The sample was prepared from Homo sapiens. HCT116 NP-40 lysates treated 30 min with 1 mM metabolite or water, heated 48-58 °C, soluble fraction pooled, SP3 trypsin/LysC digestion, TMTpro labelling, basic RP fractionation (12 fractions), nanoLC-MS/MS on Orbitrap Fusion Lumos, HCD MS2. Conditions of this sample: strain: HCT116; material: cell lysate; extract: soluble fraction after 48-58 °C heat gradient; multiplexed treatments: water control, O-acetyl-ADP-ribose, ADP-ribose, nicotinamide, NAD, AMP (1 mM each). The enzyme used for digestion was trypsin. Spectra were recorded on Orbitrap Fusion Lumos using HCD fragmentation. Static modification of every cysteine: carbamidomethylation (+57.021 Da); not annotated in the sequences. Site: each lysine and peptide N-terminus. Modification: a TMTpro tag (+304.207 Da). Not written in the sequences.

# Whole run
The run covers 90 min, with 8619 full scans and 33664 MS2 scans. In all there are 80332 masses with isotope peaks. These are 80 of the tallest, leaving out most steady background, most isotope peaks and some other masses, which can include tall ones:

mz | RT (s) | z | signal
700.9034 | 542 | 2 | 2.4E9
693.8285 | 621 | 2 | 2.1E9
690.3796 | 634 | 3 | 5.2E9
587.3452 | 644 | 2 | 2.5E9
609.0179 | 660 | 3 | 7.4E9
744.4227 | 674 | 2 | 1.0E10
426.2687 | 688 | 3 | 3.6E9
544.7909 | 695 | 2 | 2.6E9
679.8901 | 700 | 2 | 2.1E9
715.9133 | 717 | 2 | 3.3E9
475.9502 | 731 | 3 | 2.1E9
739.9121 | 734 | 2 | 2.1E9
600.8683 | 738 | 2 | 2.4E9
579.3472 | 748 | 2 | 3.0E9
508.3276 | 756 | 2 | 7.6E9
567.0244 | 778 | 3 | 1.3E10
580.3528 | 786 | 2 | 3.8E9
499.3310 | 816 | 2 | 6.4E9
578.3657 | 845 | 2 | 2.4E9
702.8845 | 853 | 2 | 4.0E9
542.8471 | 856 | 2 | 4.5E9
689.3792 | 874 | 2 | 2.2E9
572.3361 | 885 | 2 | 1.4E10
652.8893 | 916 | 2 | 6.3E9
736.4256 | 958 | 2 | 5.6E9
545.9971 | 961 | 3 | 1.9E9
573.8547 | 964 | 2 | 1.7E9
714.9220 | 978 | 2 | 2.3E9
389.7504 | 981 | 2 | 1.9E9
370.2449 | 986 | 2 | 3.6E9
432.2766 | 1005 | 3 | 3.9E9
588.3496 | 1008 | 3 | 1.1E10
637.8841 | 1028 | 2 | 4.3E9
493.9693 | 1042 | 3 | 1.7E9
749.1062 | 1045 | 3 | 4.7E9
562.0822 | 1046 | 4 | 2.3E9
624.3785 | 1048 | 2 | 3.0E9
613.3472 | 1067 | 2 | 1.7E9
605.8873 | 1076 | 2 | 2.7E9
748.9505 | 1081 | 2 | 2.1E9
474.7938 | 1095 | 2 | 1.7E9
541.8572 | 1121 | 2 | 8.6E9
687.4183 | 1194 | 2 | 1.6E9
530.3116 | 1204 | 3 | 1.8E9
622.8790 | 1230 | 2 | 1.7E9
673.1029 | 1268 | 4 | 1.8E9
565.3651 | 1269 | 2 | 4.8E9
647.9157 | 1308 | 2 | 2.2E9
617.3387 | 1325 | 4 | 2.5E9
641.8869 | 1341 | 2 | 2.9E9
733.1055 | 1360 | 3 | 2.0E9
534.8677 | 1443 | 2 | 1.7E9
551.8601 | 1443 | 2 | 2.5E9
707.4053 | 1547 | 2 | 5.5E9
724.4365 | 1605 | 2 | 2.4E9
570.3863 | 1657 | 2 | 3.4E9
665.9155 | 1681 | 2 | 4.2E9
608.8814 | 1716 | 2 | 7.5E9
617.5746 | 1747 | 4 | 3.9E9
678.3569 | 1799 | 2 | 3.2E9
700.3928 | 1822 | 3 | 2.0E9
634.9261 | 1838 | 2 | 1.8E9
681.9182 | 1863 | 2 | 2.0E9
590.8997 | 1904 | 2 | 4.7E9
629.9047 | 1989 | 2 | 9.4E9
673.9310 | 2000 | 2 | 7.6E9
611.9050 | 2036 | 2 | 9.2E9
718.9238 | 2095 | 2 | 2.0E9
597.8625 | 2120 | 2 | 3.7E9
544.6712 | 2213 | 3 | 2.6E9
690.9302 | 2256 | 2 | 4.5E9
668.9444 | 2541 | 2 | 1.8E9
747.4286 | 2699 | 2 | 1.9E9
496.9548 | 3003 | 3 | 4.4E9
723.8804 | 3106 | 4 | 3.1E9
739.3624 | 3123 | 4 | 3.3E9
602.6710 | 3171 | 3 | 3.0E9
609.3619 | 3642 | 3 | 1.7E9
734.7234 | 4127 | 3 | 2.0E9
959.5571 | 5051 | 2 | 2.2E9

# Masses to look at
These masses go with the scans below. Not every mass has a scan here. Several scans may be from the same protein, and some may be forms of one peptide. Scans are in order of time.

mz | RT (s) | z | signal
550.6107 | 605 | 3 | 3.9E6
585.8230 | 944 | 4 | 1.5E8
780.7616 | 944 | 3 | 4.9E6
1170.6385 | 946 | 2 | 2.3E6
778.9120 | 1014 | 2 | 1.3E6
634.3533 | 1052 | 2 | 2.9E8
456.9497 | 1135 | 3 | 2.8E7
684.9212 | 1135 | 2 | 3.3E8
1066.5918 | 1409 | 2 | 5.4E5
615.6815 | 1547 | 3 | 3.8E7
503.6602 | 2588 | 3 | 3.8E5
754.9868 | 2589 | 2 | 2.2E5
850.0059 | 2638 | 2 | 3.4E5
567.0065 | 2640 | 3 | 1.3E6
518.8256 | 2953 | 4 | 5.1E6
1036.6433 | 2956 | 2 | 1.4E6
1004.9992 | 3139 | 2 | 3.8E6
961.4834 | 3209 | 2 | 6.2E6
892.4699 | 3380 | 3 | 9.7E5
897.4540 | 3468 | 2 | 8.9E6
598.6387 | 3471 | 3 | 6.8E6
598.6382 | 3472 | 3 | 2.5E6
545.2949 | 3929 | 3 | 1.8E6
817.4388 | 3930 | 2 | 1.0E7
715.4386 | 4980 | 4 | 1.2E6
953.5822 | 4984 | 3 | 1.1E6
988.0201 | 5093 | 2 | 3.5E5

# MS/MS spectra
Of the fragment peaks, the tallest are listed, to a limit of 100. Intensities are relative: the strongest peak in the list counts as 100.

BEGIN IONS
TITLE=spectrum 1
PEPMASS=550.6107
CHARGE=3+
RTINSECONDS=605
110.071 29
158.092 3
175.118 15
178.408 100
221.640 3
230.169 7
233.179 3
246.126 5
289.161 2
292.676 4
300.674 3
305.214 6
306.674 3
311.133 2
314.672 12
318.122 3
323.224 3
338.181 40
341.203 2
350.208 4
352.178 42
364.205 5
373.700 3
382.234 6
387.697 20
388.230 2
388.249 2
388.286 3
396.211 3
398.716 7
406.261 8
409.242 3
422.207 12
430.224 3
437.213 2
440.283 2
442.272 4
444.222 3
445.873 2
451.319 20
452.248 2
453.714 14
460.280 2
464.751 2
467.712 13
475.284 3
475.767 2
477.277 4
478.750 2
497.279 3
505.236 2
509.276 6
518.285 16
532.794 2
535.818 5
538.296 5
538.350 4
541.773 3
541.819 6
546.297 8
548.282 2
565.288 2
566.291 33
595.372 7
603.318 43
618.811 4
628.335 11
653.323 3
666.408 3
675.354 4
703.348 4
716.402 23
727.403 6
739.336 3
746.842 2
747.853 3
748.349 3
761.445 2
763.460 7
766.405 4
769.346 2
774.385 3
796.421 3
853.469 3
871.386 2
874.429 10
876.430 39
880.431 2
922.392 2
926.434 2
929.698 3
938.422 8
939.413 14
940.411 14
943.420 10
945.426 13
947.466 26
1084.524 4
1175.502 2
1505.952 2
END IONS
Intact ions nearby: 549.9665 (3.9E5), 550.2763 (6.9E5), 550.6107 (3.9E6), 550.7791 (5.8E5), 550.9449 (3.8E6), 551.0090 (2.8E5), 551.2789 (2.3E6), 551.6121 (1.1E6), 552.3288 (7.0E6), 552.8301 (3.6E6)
ID: TCHACIGGTNVR (confidence 0.99)
From: Eukaryotic initiation factor 4A-II (EIF4A2, Q14240)
Peak assignments:
175.118 → y1
388.230 → y3
546.297 → y5
603.318 → y6
716.402 → y7
876.430 → y8
947.466 → y9
1084.524 → y10
406.261 → b1
566.291 → b2
703.348 → b3
352.178 → b3^2+
774.385 → b4
387.697 → b4^2+
467.712 → b5^2+
158.092 → y1-NH3
548.282 → b2-H2O
538.296 → a2
675.354 → a3
110.071 → imm(H)
305.214 → cleaved tag

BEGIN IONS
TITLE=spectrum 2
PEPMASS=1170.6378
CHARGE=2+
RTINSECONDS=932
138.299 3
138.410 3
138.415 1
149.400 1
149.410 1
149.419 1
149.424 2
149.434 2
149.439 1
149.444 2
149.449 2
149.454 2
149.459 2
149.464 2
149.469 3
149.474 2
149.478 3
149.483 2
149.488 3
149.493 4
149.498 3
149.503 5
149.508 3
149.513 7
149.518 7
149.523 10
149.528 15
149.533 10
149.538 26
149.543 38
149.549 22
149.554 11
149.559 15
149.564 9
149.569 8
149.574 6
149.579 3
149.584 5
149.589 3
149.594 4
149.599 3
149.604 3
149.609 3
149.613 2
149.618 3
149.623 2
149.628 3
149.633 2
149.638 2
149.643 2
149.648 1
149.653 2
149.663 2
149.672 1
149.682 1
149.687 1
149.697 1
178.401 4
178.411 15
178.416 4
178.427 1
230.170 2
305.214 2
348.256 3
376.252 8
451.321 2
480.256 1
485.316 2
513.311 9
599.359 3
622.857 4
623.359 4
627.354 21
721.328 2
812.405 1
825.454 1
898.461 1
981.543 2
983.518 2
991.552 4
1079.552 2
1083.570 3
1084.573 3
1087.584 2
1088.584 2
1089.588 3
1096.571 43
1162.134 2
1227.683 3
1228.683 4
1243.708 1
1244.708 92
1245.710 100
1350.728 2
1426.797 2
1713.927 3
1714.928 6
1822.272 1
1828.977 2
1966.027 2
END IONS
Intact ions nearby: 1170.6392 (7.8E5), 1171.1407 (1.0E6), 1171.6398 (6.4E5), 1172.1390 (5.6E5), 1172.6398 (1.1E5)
ID: AHNPTGVDPRPEQWK (confidence 0.99)
From: Aspartate aminotransferase, mitochondrial (GOT2, P00505)
Peak assignments:
451.321 → y1
991.552 → y5
1244.708 → y7
622.857 → y7^2+
1713.927 → y12
376.252 → b1
513.311 → b2
627.354 → b3
825.454 → b5
981.543 → b7
1096.571 → b8
1227.683 → y7-NH3
1079.552 → b8-NH3
348.256 → a1
485.316 → a2
599.359 → a3
1162.134 → prec-NH3^2+
480.256 → int PRPE
305.214 → cleaved tag
623.359 → y7^2+ M+1
1228.683 → y7-NH3 M+1
1245.710 → y7 M+1
1714.928 → y12 M+1

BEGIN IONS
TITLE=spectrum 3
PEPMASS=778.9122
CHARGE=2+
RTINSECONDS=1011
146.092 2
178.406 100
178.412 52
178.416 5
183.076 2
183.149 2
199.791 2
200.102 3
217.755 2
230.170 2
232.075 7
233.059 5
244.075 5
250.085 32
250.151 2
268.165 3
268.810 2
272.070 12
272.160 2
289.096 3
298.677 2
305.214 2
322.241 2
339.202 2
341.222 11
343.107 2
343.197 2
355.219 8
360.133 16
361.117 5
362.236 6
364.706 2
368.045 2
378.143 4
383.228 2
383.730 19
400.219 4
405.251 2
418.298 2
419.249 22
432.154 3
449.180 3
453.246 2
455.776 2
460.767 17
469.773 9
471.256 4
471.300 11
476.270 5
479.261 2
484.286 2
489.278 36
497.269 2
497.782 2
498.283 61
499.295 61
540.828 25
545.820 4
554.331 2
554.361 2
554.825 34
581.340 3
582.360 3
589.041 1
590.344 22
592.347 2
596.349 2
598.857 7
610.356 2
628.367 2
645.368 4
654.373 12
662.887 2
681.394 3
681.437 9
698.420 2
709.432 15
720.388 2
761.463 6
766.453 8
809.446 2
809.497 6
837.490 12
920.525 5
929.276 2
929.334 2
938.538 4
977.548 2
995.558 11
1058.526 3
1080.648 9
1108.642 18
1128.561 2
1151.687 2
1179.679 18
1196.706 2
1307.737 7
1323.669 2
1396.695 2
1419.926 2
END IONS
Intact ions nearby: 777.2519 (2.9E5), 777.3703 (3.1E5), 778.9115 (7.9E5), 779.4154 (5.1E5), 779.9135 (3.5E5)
ID: GHPLGATGLAQCA (confidence 0.99)
From: Sterol carrier protein 2 (SCP2, P22307)
Peak assignments:
250.085 → y2
378.143 → y3
449.180 → y4
1058.526 → y11
362.236 → b1
499.295 → b2
596.349 → b3
709.432 → b4
766.453 → b5
837.490 → b6
419.249 → b6^2+
938.538 → b7
469.773 → b7^2+
995.558 → b8
498.283 → b8^2+
1108.642 → b9
554.825 → b9^2+
1179.679 → b10
590.344 → b10^2+
1307.737 → b11
654.373 → b11^2+
232.075 → y2-H2O
360.133 → y3-H2O
361.117 → y3-NH3
432.154 → y4-NH3
920.525 → b7-H2O
460.767 → b7-H2O^2+
977.548 → b8-H2O
489.278 → b8-H2O^2+
545.820 → b9-H2O^2+
581.340 → b10-H2O^2+
645.368 → b11-H2O^2+
471.300 → a2
681.437 → a4
809.497 → a6
1080.648 → a9
1151.687 → a10
200.102 → int AQ
268.165 → int PLG
272.160 → int TGL
289.096 → int QC
339.202 → int PLGA
343.197 → int LGAT
497.269 → int PLGATG
305.214 → cleaved tag

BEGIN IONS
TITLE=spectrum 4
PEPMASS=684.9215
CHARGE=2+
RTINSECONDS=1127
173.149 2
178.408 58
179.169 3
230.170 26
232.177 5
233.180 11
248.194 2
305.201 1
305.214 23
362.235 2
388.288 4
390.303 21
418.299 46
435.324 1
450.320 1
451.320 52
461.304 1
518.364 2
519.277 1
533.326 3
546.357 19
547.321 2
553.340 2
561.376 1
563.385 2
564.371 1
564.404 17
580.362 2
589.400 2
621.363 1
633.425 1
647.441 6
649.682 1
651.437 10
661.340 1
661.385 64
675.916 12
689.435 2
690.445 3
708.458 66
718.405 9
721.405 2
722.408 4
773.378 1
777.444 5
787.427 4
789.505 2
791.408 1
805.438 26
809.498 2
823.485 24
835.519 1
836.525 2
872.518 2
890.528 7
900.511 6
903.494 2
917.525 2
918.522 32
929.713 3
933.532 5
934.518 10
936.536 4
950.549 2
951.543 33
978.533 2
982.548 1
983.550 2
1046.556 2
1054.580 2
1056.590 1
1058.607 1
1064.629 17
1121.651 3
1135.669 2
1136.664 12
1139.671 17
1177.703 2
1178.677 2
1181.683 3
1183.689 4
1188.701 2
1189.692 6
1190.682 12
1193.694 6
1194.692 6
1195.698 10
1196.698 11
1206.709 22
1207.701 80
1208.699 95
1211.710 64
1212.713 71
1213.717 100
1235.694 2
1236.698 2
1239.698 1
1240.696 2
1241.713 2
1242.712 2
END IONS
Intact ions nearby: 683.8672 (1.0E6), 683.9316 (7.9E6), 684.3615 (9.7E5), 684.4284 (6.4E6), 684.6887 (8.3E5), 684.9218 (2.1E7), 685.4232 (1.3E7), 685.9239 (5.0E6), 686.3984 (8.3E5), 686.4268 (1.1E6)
ID: LQDGSIK (confidence 0.99)
From: Protein-L-isoaspartate(D-aspartate) O-methyltransferase (PCMT1, P22061)
Peak assignments:
451.320 → y1
564.404 → y2
651.437 → y3
708.458 → y4
823.485 → y5
951.543 → y6
418.299 → b1
546.357 → b2
661.385 → b3
718.405 → b4
805.438 → b5
918.522 → b6
633.425 → y3-H2O
690.445 → y4-H2O
933.532 → y6-H2O
934.518 → y6-NH3
787.427 → b5-H2O
900.511 → b6-H2O
390.303 → a1
518.364 → a2
777.444 → a5
890.528 → a6
675.916 → prec-H2O^2+
305.214 → cleaved tag

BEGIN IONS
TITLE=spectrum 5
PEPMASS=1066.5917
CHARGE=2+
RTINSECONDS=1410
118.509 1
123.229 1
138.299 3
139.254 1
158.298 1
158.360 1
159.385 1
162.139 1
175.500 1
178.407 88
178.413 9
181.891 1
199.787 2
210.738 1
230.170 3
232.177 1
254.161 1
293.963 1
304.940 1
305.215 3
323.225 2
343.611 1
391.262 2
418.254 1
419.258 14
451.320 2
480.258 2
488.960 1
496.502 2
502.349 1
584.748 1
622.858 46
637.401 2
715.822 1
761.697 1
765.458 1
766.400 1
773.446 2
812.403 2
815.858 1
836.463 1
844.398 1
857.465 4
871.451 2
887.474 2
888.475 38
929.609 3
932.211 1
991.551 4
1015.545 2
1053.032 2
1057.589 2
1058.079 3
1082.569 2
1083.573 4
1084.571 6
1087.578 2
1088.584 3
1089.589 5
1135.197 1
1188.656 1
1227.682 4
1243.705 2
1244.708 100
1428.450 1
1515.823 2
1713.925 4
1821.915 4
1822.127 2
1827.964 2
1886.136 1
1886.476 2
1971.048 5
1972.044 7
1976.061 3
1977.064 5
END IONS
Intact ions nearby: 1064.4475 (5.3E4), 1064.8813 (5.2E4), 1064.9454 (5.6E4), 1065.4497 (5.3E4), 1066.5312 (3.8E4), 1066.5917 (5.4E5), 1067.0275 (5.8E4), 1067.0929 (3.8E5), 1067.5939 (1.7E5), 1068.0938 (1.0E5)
Relative to scan 2, this peptide measures about 208.09 Da lighter. Recurring here: scan 2's y1, y5, y7, y7^2+ and y12. Shifted by that mass: scan 2's b3 to 419.258 (b1 here), b7 to 773.446 (b5 here), b8 to 888.475 (b6 here).
ID: NPTGVDPRPEQWK (confidence 0.99)
From: Aspartate aminotransferase, mitochondrial (GOT2, P00505)
Peak assignments:
451.320 → y1
637.401 → y2
765.458 → y3
991.551 → y5
1244.708 → y7
622.858 → y7^2+
1515.823 → y10
1713.925 → y12
857.465 → y12^2+
419.258 → b1
773.446 → b5
888.475 → b6
1227.682 → y7-NH3
871.451 → b6-NH3
391.262 → a1
1057.589 → prec-H2O^2+
1058.079 → prec-NH3^2+
254.161 → int PR
480.258 → int PRPE
305.215 → cleaved tag

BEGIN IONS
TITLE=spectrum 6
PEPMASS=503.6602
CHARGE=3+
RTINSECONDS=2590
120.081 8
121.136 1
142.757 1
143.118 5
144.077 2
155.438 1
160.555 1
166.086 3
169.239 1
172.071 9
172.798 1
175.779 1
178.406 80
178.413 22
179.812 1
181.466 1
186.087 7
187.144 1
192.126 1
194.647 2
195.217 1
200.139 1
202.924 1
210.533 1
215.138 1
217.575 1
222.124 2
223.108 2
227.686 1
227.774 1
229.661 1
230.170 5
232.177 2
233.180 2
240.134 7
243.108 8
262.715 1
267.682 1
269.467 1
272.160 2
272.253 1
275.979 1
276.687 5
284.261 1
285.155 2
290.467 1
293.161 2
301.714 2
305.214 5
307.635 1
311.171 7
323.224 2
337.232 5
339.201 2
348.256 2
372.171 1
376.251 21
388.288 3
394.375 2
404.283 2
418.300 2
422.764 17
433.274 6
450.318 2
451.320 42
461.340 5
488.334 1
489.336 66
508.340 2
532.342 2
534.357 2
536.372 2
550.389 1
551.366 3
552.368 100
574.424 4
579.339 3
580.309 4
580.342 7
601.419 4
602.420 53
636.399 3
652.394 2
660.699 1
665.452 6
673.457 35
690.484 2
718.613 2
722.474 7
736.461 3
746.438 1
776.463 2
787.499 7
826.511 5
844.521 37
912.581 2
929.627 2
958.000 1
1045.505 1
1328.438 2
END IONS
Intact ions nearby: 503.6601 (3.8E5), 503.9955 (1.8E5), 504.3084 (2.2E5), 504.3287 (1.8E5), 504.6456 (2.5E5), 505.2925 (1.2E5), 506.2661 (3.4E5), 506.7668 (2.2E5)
ID: AIIANGITK (confidence 0.99)
From: Succinate--CoA ligase [GDP-forming] subunit beta, mitochondrial (SUCLG2, Q96I99)
Peak assignments:
451.320 → y1
552.368 → y2
276.687 → y2^2+
665.452 → y3
722.474 → y4
376.251 → b1
489.336 → b2
602.420 → b3
673.457 → b4
787.499 → b5
844.521 → b6
534.357 → y2-H2O
267.682 → y2-H2O^2+
826.511 → b6-H2O
348.256 → a1
461.340 → a2
574.424 → a3
144.077 → int NG-CO
172.071 → int NG
186.087 → int AN
187.144 → int IT-CO
215.138 → int IT
243.108 → int ANG
272.160 → int GIT
285.155 → int NGI
305.214 → cleaved tag

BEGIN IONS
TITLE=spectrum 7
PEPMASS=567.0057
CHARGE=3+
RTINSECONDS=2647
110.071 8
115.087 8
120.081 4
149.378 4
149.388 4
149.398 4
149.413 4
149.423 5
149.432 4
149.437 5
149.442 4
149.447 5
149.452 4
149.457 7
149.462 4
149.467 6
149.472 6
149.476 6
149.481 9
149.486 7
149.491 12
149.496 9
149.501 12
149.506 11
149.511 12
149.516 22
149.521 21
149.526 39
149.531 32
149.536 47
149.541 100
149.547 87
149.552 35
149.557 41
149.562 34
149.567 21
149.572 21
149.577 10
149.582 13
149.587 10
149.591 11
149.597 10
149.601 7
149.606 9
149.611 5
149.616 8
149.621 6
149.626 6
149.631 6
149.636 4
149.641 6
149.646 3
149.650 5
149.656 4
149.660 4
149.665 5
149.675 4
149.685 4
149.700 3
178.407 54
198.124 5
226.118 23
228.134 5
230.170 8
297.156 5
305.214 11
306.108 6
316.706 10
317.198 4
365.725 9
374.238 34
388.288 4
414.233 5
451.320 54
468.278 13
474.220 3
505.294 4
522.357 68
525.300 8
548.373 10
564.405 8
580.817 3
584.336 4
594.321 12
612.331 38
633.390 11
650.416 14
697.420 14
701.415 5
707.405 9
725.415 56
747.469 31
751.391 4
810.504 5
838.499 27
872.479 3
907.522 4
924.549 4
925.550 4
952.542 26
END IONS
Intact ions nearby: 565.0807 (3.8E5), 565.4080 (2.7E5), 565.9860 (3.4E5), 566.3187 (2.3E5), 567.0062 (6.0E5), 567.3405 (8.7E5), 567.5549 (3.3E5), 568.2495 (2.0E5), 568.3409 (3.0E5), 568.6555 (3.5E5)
ID: YGSLLNPQAK (confidence 0.99)
From: Tectonic-1 (TCTN1, Q2MV58)
Peak assignments:
451.320 → y1
522.357 → y2
650.416 → y3
747.469 → y4
374.238 → y4^2+
468.278 → b1
525.300 → b2
612.331 → b3
725.415 → b4
838.499 → b5
952.542 → b6
633.390 → y3-NH3
317.198 → y3-NH3^2+
365.725 → y4-NH3^2+
594.321 → b3-H2O
707.405 → b4-H2O
584.336 → a3
697.420 → a4
810.504 → a5
924.549 → a6
297.156 → int PQA
305.214 → cleaved tag
925.550 → a6 M+1

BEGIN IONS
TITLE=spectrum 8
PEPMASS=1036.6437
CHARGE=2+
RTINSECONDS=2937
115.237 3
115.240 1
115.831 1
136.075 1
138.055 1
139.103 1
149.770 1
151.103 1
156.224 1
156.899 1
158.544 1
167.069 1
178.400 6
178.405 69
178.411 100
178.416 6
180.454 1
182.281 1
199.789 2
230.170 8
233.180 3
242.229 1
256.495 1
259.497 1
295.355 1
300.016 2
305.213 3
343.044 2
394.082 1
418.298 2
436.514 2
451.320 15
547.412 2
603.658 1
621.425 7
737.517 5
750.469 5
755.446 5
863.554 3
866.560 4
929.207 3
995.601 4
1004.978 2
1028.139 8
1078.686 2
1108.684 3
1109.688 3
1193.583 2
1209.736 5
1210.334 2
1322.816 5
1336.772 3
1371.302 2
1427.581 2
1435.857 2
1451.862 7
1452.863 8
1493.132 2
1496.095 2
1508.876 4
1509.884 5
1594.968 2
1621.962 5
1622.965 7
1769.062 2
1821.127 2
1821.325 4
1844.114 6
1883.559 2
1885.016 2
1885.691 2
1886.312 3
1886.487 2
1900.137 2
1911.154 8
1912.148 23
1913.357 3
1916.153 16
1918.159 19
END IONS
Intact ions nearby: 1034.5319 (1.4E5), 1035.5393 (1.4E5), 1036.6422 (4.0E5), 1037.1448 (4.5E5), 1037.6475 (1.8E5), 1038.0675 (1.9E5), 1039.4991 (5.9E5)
ID: KEELTLEGIK (confidence 0.99)
From: Eukaryotic initiation factor 4A-II (EIF4A2, Q14240)
Peak assignments:
451.320 → y1
621.425 → y3
750.469 → y4
863.554 → y5
737.517 → b1
866.560 → b2
995.601 → b3
1108.684 → b4
1209.736 → b5
1322.816 → b6
1451.862 → b7
1508.876 → b8
1621.962 → b9
1028.139 → prec-NH3^2+
305.213 → cleaved tag
1109.688 → b4 M+1
1452.863 → b7 M+1
1509.884 → b8 M+1
1622.965 → b9 M+1

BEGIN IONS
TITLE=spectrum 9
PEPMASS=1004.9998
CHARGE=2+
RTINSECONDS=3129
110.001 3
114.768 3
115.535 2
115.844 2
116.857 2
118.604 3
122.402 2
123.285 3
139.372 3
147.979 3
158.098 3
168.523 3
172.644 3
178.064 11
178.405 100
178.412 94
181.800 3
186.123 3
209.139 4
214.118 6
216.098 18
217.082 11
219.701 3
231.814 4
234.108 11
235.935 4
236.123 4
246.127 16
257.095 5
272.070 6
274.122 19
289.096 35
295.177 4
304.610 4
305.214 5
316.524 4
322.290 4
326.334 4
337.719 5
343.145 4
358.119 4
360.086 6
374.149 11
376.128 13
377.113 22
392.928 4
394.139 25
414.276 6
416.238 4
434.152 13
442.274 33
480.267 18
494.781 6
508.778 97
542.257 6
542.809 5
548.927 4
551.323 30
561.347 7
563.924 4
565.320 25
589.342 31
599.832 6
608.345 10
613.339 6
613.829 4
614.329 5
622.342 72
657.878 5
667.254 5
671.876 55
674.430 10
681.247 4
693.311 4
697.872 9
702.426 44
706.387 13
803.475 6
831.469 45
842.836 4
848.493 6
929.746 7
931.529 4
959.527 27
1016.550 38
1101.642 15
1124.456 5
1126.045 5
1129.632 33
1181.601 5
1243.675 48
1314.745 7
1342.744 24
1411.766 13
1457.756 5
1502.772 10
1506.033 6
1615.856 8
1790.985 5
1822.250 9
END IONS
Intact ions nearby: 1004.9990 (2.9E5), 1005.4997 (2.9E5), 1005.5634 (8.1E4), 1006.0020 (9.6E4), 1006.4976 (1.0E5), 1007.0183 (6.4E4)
ID: HFIEQGINVCLCQS (confidence 0.99)
From: Aspartate aminotransferase, mitochondrial (GOT2, P00505)
Peak assignments:
234.108 → y2
394.139 → y3
667.254 → y5
442.274 → b1
589.342 → b2
702.426 → b3
831.469 → b4
959.527 → b5
1016.550 → b6
1129.632 → b7
565.320 → b7^2+
1243.675 → b8
622.342 → b8^2+
1342.744 → b9
671.876 → b9^2+
1502.772 → b10
1615.856 → b11
216.098 → y2-H2O
217.082 → y2-NH3
376.128 → y3-H2O
377.113 → y3-NH3
613.339 → b8-H2O^2+
613.829 → b8-NH3^2+
414.276 → a1
561.347 → a2
674.430 → a3
803.475 → a4
931.529 → a5
1101.642 → a7
1314.745 → a9
186.123 → int NV-CO
214.118 → int NV
246.127 → int CL-CO
274.122 → int CL
289.096 → int CQ
374.149 → int NVC
434.152 → int CLC
305.214 → cleaved tag
614.329 → b8-NH3^2+ M+1

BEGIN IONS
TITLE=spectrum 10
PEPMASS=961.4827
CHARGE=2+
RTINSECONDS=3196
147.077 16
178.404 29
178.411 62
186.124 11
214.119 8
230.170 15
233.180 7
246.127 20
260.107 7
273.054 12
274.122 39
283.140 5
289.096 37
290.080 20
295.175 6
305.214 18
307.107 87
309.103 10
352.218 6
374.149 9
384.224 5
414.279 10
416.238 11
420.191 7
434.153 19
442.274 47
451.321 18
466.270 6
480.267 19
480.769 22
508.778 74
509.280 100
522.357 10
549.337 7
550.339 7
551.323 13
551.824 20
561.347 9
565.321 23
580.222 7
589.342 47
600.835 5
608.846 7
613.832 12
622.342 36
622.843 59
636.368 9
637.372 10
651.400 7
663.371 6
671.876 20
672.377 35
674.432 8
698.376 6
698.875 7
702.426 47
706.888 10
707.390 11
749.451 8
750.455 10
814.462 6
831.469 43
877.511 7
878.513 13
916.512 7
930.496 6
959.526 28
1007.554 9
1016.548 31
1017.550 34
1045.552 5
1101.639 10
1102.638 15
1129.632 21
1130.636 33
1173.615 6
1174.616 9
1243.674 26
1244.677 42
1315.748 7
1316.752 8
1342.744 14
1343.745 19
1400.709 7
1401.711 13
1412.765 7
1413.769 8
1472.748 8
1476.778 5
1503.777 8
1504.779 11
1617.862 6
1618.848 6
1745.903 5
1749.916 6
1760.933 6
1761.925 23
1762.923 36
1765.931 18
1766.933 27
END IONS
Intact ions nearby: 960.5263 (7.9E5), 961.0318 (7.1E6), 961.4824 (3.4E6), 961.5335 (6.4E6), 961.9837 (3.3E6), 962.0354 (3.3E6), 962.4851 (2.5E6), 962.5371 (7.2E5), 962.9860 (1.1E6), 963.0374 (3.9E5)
Against scan 9, the neutral mass is about 87.03 Da lighter. Shared peaks include that scan's b5, b6, b7, b7^2+, b8, b8^2+, b9 and b9^2+. Moved by the same mass: scan 9's y2 to 147.077 (y1 here), y3 to 307.107 (y2 here), y5 to 580.222 (y4 here).
ID: HFIEQGINVCLCQ (confidence 0.99)
From: Aspartate aminotransferase, mitochondrial (GOT2, P00505)
Peak assignments:
147.077 → y1
307.107 → y2
420.191 → y3
580.222 → y4
442.274 → b1
589.342 → b2
702.426 → b3
831.469 → b4
959.526 → b5
1016.548 → b6
508.778 → b6^2+
1129.632 → b7
565.321 → b7^2+
1243.674 → b8
622.342 → b8^2+
1342.744 → b9
671.876 → b9^2+
289.096 → y2-H2O
290.080 → y2-NH3
613.832 → b8-NH3^2+
414.279 → a1
561.347 → a2
674.432 → a3
1101.639 → a7
374.149 → int NVC
384.224 → int GINV
434.153 → int CLC
305.214 → cleaved tag
1017.550 → b6 M+1
1343.745 → b9 M+1

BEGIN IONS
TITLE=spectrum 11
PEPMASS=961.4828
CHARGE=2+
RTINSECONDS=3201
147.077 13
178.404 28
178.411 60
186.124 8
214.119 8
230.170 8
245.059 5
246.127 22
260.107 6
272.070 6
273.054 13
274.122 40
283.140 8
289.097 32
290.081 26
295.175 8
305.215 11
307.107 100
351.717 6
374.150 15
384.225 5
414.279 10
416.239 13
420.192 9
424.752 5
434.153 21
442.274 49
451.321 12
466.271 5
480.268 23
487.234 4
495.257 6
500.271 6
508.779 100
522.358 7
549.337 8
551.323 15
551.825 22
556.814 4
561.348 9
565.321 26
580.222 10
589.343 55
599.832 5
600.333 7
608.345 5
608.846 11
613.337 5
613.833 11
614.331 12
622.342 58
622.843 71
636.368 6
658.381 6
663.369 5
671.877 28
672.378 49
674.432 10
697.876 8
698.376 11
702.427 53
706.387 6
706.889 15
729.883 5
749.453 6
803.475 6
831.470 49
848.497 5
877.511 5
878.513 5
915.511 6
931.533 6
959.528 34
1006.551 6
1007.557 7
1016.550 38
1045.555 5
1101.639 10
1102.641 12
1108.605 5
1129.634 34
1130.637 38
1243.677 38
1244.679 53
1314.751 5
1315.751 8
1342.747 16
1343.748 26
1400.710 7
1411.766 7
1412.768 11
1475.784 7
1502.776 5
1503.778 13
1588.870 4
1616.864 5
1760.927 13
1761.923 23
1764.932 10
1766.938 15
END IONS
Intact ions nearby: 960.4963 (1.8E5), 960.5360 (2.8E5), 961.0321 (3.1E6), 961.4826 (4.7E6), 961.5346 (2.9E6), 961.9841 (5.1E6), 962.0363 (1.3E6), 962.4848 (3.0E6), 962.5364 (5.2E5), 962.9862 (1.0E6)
The same precursor as scan 10 and at about the same time. The peaks in common include that scan's b8, b8^2+, b9, b9^2+, y1, y2, y3 and y4.
ID: HFIEQGINVCLCQ (confidence 0.99)
From: Aspartate aminotransferase, mitochondrial (GOT2, P00505)
Peak assignments:
147.077 → y1
307.107 → y2
420.192 → y3
580.222 → y4
442.274 → b1
589.343 → b2
702.427 → b3
831.470 → b4
959.528 → b5
1016.550 → b6
508.779 → b6^2+
1129.634 → b7
565.321 → b7^2+
1243.677 → b8
622.342 → b8^2+
1342.747 → b9
671.877 → b9^2+
1502.776 → b10
289.097 → y2-H2O
290.081 → y2-NH3
613.337 → b8-H2O^2+
613.833 → b8-NH3^2+
663.369 → b9-NH3^2+
414.279 → a1
561.348 → a2
674.432 → a3
803.475 → a4
931.533 → a5
1101.639 → a7
1314.751 → a9
186.124 → int NV-CO
214.119 → int NV
246.127 → int CL-CO
260.107 → int VC
274.122 → int CL
374.150 → int NVC
384.225 → int GINV
434.153 → int CLC
487.234 → int INVC
305.215 → cleaved tag
614.331 → b8-NH3^2+ M+1
622.843 → b8^2+ M+1
1102.641 → a7 M+1
1130.637 → b7 M+1
1244.679 → b8 M+1
1315.751 → a9 M+1
1343.748 → b9 M+1

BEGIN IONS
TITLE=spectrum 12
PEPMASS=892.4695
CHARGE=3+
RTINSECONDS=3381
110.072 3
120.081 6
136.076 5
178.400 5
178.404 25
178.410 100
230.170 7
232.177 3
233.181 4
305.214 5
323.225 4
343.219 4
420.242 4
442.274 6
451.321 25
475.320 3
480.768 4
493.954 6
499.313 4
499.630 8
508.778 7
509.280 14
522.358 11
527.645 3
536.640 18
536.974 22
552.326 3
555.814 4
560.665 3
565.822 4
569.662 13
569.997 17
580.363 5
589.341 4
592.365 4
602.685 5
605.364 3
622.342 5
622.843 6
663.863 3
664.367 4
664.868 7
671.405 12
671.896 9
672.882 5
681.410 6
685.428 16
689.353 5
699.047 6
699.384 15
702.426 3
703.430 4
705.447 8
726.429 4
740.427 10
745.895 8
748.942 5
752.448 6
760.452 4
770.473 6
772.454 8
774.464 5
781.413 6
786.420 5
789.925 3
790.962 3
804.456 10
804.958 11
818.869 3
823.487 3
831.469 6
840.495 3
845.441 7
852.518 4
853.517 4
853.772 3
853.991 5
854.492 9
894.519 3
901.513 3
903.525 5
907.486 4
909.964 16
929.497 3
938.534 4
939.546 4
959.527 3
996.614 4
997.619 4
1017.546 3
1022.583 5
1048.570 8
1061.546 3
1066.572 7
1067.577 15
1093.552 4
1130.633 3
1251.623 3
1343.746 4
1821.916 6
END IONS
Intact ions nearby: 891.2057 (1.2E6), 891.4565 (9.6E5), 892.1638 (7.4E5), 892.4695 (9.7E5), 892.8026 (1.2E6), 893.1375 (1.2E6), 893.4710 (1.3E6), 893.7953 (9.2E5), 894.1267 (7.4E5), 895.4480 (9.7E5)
Against scan 9, this peptide measures about 666.40 Da heavier. The peaks in common include that scan's b1, b2, b3, b4, b5 and b8^2+.
ID: HFIEQGINVCLCQSYAK (confidence 0.99)
From: Aspartate aminotransferase, mitochondrial (GOT2, P00505)
Peak assignments:
451.321 → y1
522.358 → y2
772.454 → y4
442.274 → b1
589.341 → b2
702.426 → b3
831.469 → b4
959.527 → b5
508.778 → b6^2+
622.342 → b8^2+
110.072 → imm(H)
120.081 → imm(F)
136.076 → imm(Y)
305.214 → cleaved tag
622.843 → b8^2+ M+1

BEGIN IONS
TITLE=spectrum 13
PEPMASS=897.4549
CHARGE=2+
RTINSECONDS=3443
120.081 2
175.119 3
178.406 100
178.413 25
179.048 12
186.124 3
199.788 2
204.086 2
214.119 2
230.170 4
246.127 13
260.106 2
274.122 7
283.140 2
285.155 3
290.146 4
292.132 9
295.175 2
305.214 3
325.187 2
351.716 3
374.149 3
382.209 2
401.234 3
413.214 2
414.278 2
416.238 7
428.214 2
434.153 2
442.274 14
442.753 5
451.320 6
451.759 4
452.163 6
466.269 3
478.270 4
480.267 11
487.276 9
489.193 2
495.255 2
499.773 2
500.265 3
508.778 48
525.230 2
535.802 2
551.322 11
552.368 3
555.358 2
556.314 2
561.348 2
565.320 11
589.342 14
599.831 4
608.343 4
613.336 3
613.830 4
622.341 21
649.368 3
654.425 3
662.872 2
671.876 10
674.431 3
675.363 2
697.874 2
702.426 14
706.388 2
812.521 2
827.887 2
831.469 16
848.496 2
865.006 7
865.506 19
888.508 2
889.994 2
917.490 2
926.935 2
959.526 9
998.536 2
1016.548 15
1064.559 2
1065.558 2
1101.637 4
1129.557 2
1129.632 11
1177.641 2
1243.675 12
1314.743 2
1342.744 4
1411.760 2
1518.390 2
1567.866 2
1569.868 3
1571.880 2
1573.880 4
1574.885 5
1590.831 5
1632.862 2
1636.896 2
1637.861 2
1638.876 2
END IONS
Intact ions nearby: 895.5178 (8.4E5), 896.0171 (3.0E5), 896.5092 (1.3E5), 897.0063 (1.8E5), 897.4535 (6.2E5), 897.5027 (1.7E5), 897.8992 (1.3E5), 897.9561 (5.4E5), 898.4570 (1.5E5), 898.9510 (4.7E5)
Against scan 10, this peptide measures about 128.06 Da lighter. Recurring here: that scan's b6, b6^2+, b7, b7^2+, b8, b8^2+, b9 and b9^2+. Moved by the same mass: scan 10's y2 to 179.048 (y1 here), y3 to 292.132 (y2 here), y4 to 452.163 (y3 here).
ID: HFIEQGINVCLC (confidence 0.99)
From: Aspartate aminotransferase, mitochondrial (GOT2, P00505)
Peak assignments:
179.048 → y1
292.132 → y2
452.163 → y3
442.274 → b1
589.342 → b2
702.426 → b3
831.469 → b4
959.526 → b5
1016.548 → b6
508.778 → b6^2+
1129.632 → b7
565.320 → b7^2+
1243.675 → b8
622.341 → b8^2+
1342.744 → b9
671.876 → b9^2+
274.122 → y2-H2O
434.153 → y3-H2O
998.536 → b6-H2O
499.773 → b6-H2O^2+
500.265 → b6-NH3^2+
556.314 → b7-H2O^2+
613.336 → b8-H2O^2+
613.830 → b8-NH3^2+
662.872 → b9-H2O^2+
414.278 → a1
561.348 → a2
674.431 → a3
1101.637 → a7
1314.743 → a9
186.124 → int NV-CO
214.119 → int NV
260.106 → int VC
285.155 → int GIN
374.149 → int NVC
413.214 → int QGIN
428.214 → int IEQG
120.081 → imm(F)
305.214 → cleaved tag

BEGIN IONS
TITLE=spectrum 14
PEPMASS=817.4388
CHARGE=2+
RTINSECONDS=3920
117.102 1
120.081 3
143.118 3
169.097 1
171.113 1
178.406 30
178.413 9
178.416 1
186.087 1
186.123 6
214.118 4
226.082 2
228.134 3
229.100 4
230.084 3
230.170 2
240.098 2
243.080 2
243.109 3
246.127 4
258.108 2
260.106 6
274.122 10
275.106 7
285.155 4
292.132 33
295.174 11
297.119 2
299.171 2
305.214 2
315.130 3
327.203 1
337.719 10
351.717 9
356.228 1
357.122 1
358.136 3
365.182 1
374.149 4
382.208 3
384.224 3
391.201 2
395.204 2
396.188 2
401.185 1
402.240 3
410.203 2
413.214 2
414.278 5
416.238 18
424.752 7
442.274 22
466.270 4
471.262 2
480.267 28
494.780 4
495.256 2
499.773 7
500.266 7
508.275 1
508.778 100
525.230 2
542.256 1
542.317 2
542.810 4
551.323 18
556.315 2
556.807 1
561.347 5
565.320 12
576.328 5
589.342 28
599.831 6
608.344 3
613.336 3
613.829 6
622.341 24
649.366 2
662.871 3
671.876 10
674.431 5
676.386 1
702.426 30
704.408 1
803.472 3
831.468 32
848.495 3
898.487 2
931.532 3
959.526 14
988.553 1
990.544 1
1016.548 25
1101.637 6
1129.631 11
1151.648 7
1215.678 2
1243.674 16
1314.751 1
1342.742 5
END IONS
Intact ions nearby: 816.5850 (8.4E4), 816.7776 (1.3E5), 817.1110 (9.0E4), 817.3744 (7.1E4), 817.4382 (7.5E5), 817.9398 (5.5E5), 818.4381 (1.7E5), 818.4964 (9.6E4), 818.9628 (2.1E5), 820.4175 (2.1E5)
Against scan 13, this peptide measures about 160.03 Da lighter. The peaks in common include scan 13's b6, b6^2+, b7, b7^2+, b8, b8^2+, b9 and b9^2+. Moved by the same mass: that scan's y3 to 292.132 (y2 here).
ID: HFIEQGINVCL (confidence 0.99)
From: Aspartate aminotransferase, mitochondrial (GOT2, P00505)
Peak assignments:
292.132 → y2
391.201 → y3
442.274 → b1
589.342 → b2
702.426 → b3
831.468 → b4
959.526 → b5
480.267 → b5^2+
1016.548 → b6
508.778 → b6^2+
1129.631 → b7
565.320 → b7^2+
1243.674 → b8
622.341 → b8^2+
1342.742 → b9
671.876 → b9^2+
274.122 → y2-H2O
471.262 → b5-H2O^2+
499.773 → b6-H2O^2+
500.266 → b6-NH3^2+
556.315 → b7-H2O^2+
556.807 → b7-NH3^2+
613.336 → b8-H2O^2+
613.829 → b8-NH3^2+
662.871 → b9-H2O^2+
414.278 → a1
561.347 → a2
674.431 → a3
803.472 → a4
931.532 → a5
988.553 → a6
1101.637 → a7
1215.678 → a8
1314.751 → a9
143.118 → int GI-CO
171.113 → int GI
186.087 → int QG
186.123 → int NV-CO
214.118 → int NV
228.134 → int IN
240.098 → int EQ-H2O
258.108 → int EQ
260.106 → int VC
285.155 → int GIN
297.119 → int EQG-H2O
299.171 → int QGI
315.130 → int EQG
327.203 → int INV
374.149 → int NVC
384.224 → int GINV
413.214 → int QGIN
120.081 → imm(F)
305.214 → cleaved tag

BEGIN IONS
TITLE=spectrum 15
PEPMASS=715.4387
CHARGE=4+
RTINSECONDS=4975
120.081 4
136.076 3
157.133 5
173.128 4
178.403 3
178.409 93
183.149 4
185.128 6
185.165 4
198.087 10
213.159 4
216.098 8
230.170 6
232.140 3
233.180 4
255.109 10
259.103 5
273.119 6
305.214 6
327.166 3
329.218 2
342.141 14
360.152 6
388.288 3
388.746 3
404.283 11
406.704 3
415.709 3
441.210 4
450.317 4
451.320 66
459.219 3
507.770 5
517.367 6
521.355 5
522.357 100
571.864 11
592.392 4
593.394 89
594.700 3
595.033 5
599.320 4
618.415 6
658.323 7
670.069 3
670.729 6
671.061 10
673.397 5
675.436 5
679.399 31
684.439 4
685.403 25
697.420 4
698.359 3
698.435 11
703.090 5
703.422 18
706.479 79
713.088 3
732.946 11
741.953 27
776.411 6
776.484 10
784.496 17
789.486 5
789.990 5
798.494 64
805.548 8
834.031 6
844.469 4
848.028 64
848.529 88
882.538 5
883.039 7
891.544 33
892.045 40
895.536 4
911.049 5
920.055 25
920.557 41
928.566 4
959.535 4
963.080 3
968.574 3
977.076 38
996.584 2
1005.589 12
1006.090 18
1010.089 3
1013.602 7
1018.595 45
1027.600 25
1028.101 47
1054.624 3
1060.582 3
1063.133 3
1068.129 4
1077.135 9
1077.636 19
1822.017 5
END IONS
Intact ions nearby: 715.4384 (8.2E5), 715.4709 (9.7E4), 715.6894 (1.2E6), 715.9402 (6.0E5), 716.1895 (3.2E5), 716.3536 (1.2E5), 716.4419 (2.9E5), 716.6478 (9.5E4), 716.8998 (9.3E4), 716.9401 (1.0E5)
ID: VLTGTPLRPGVSIVSGNTVLAAK (confidence 0.99)
From: Chromodomain-helicase-DNA-binding protein 8 (CHD8, Q9HCK8)
Peak assignments:
451.320 → y1
522.357 → y2
593.394 → y3
706.479 → y4
805.548 → y5
404.283 → b1
517.367 → b2
618.415 → b3
675.436 → b4
776.484 → b5
571.864 → b8^2+
698.435 → b11^2+
741.953 → b12^2+
798.494 → b13^2+
848.028 → b14^2+
891.544 → b15^2+
920.055 → b16^2+
977.076 → b17^2+
1027.600 → b18^2+
1077.135 → b19^2+
732.946 → b12-H2O^2+
789.486 → b13-H2O^2+
882.538 → b15-H2O^2+
883.039 → b15-NH3^2+
911.049 → b16-H2O^2+
1018.595 → b18-H2O^2+
1068.129 → b19-H2O^2+
157.133 → int LA-CO
185.128 → int LA
185.165 → int IV-CO
198.087 → int NT-H2O
213.159 → int IV
216.098 → int NT
255.109 → int GNT-H2O
259.103 → int SGN
273.119 → int GNT
360.152 → int SGNT
305.214 → cleaved tag
789.990 → b13-H2O^2+ M+1
848.529 → b14^2+ M+1
892.045 → b15^2+ M+1
920.557 → b16^2+ M+1
1028.101 → b18^2+ M+1
1077.636 → b19^2+ M+1

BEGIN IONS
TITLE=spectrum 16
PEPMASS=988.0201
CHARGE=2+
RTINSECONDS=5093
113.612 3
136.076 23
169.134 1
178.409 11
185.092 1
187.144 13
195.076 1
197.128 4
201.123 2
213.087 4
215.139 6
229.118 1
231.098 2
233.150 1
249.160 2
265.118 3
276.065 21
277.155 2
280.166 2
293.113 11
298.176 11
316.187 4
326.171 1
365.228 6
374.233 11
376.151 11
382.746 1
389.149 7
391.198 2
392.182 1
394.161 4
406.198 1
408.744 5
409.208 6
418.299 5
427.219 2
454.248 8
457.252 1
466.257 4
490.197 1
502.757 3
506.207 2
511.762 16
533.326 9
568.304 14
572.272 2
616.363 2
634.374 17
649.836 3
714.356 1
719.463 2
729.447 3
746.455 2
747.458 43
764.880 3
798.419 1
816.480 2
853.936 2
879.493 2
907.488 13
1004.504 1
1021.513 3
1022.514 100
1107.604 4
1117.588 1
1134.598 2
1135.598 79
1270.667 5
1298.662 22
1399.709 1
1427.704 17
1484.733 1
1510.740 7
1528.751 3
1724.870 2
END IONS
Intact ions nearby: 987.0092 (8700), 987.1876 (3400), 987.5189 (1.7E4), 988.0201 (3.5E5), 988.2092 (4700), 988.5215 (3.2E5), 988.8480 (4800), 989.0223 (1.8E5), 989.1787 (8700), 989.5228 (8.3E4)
ID: LDTLCDLYETLTIT (confidence 0.99)
From: Eukaryotic initiation factor 4A-II (EIF4A2, Q14240) (or a close relative)
Peak assignments:
233.150 → y2
418.299 → b1
533.326 → b2
634.374 → b3
747.458 → b4
907.488 → b5
1022.514 → b6
1135.598 → b7
1298.662 → b8
1427.704 → b9
1528.751 → b10
215.139 → y2-H2O
316.187 → y3-H2O
616.363 → b3-H2O
729.447 → b4-H2O
1004.504 → b6-H2O
1117.588 → b7-H2O
1510.740 → b10-H2O
1724.870 → b12-H2O
719.463 → a4
879.493 → a5
1107.604 → a7
1270.667 → a8
1399.709 → a9
201.123 → int DL-CO
213.087 → int ET-H2O
229.118 → int DL
231.098 → int ET
249.160 → int LY-CO
265.118 → int YE-CO
276.065 → int CD
277.155 → int LY
293.113 → int YE
376.151 → int YET-H2O
389.149 → int LCD
392.182 → int DLY
394.161 → int YET
406.198 → int LYE
490.197 → int DTLC
136.076 → imm(Y)

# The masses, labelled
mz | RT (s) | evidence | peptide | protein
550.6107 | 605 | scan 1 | TCHACIGGTNVR | EIF4A2
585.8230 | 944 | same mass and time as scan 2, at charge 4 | AHNPTGVDPRPEQWK | GOT2
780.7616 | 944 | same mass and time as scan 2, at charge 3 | AHNPTGVDPRPEQWK | GOT2
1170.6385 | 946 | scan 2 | AHNPTGVDPRPEQWK | GOT2
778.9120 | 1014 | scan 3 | GHPLGATGLAQCA | SCP2
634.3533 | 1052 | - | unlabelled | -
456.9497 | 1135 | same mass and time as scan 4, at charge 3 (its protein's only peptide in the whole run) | LQDGSIK | PCMT1 (rests on one peptide)
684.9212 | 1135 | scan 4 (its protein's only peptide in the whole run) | LQDGSIK | PCMT1 (rests on one peptide)
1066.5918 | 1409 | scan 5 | NPTGVDPRPEQWK | GOT2
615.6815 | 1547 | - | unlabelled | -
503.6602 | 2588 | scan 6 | AIIANGITK | SUCLG2
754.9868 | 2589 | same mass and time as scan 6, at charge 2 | AIIANGITK | SUCLG2
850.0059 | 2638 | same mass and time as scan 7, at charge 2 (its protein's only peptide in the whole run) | YGSLLNPQAK | TCTN1 (rests on one peptide)
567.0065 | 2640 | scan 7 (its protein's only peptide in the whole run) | YGSLLNPQAK | TCTN1 (rests on one peptide)
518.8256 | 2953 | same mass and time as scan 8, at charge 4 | KEELTLEGIK | EIF4A2
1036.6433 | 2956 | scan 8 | KEELTLEGIK | EIF4A2
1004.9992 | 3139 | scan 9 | HFIEQGINVCLCQS | GOT2
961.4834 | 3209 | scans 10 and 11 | HFIEQGINVCLCQ | GOT2
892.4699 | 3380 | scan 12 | HFIEQGINVCLCQSYAK | GOT2
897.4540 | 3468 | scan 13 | HFIEQGINVCLC | GOT2
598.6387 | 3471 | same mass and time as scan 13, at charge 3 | HFIEQGINVCLC | GOT2
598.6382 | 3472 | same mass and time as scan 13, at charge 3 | HFIEQGINVCLC | GOT2
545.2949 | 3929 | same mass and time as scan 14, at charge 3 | HFIEQGINVCL | GOT2
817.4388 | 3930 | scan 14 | HFIEQGINVCL | GOT2
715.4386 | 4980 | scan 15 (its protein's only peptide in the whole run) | VLTGTPLRPGVSIVSGNTVLAAK | CHD8 (rests on one peptide)
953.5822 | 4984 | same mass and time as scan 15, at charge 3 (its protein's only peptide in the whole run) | VLTGTPLRPGVSIVSGNTVLAAK | CHD8 (rests on one peptide)
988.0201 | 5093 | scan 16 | LDTLCDLYETLTIT | EIF4A2 (or a close relative)

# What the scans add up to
- Scans 1, 8 and 16: 3 peptides of Eukaryotic initiation factor 4A-II (EIF4A2, Q14240). These scans cover residues 131-142, 239-248 and 261-274 of its 407 residues. 1 of the peptides could also come from a close relative.
- Scans 2, 5, 9, 10, 11, 12, 13 and 14: 7 peptides of Aspartate aminotransferase, mitochondrial (GOT2, P00505). These scans cover residues 213-227 and 263-279 of its 430 residues.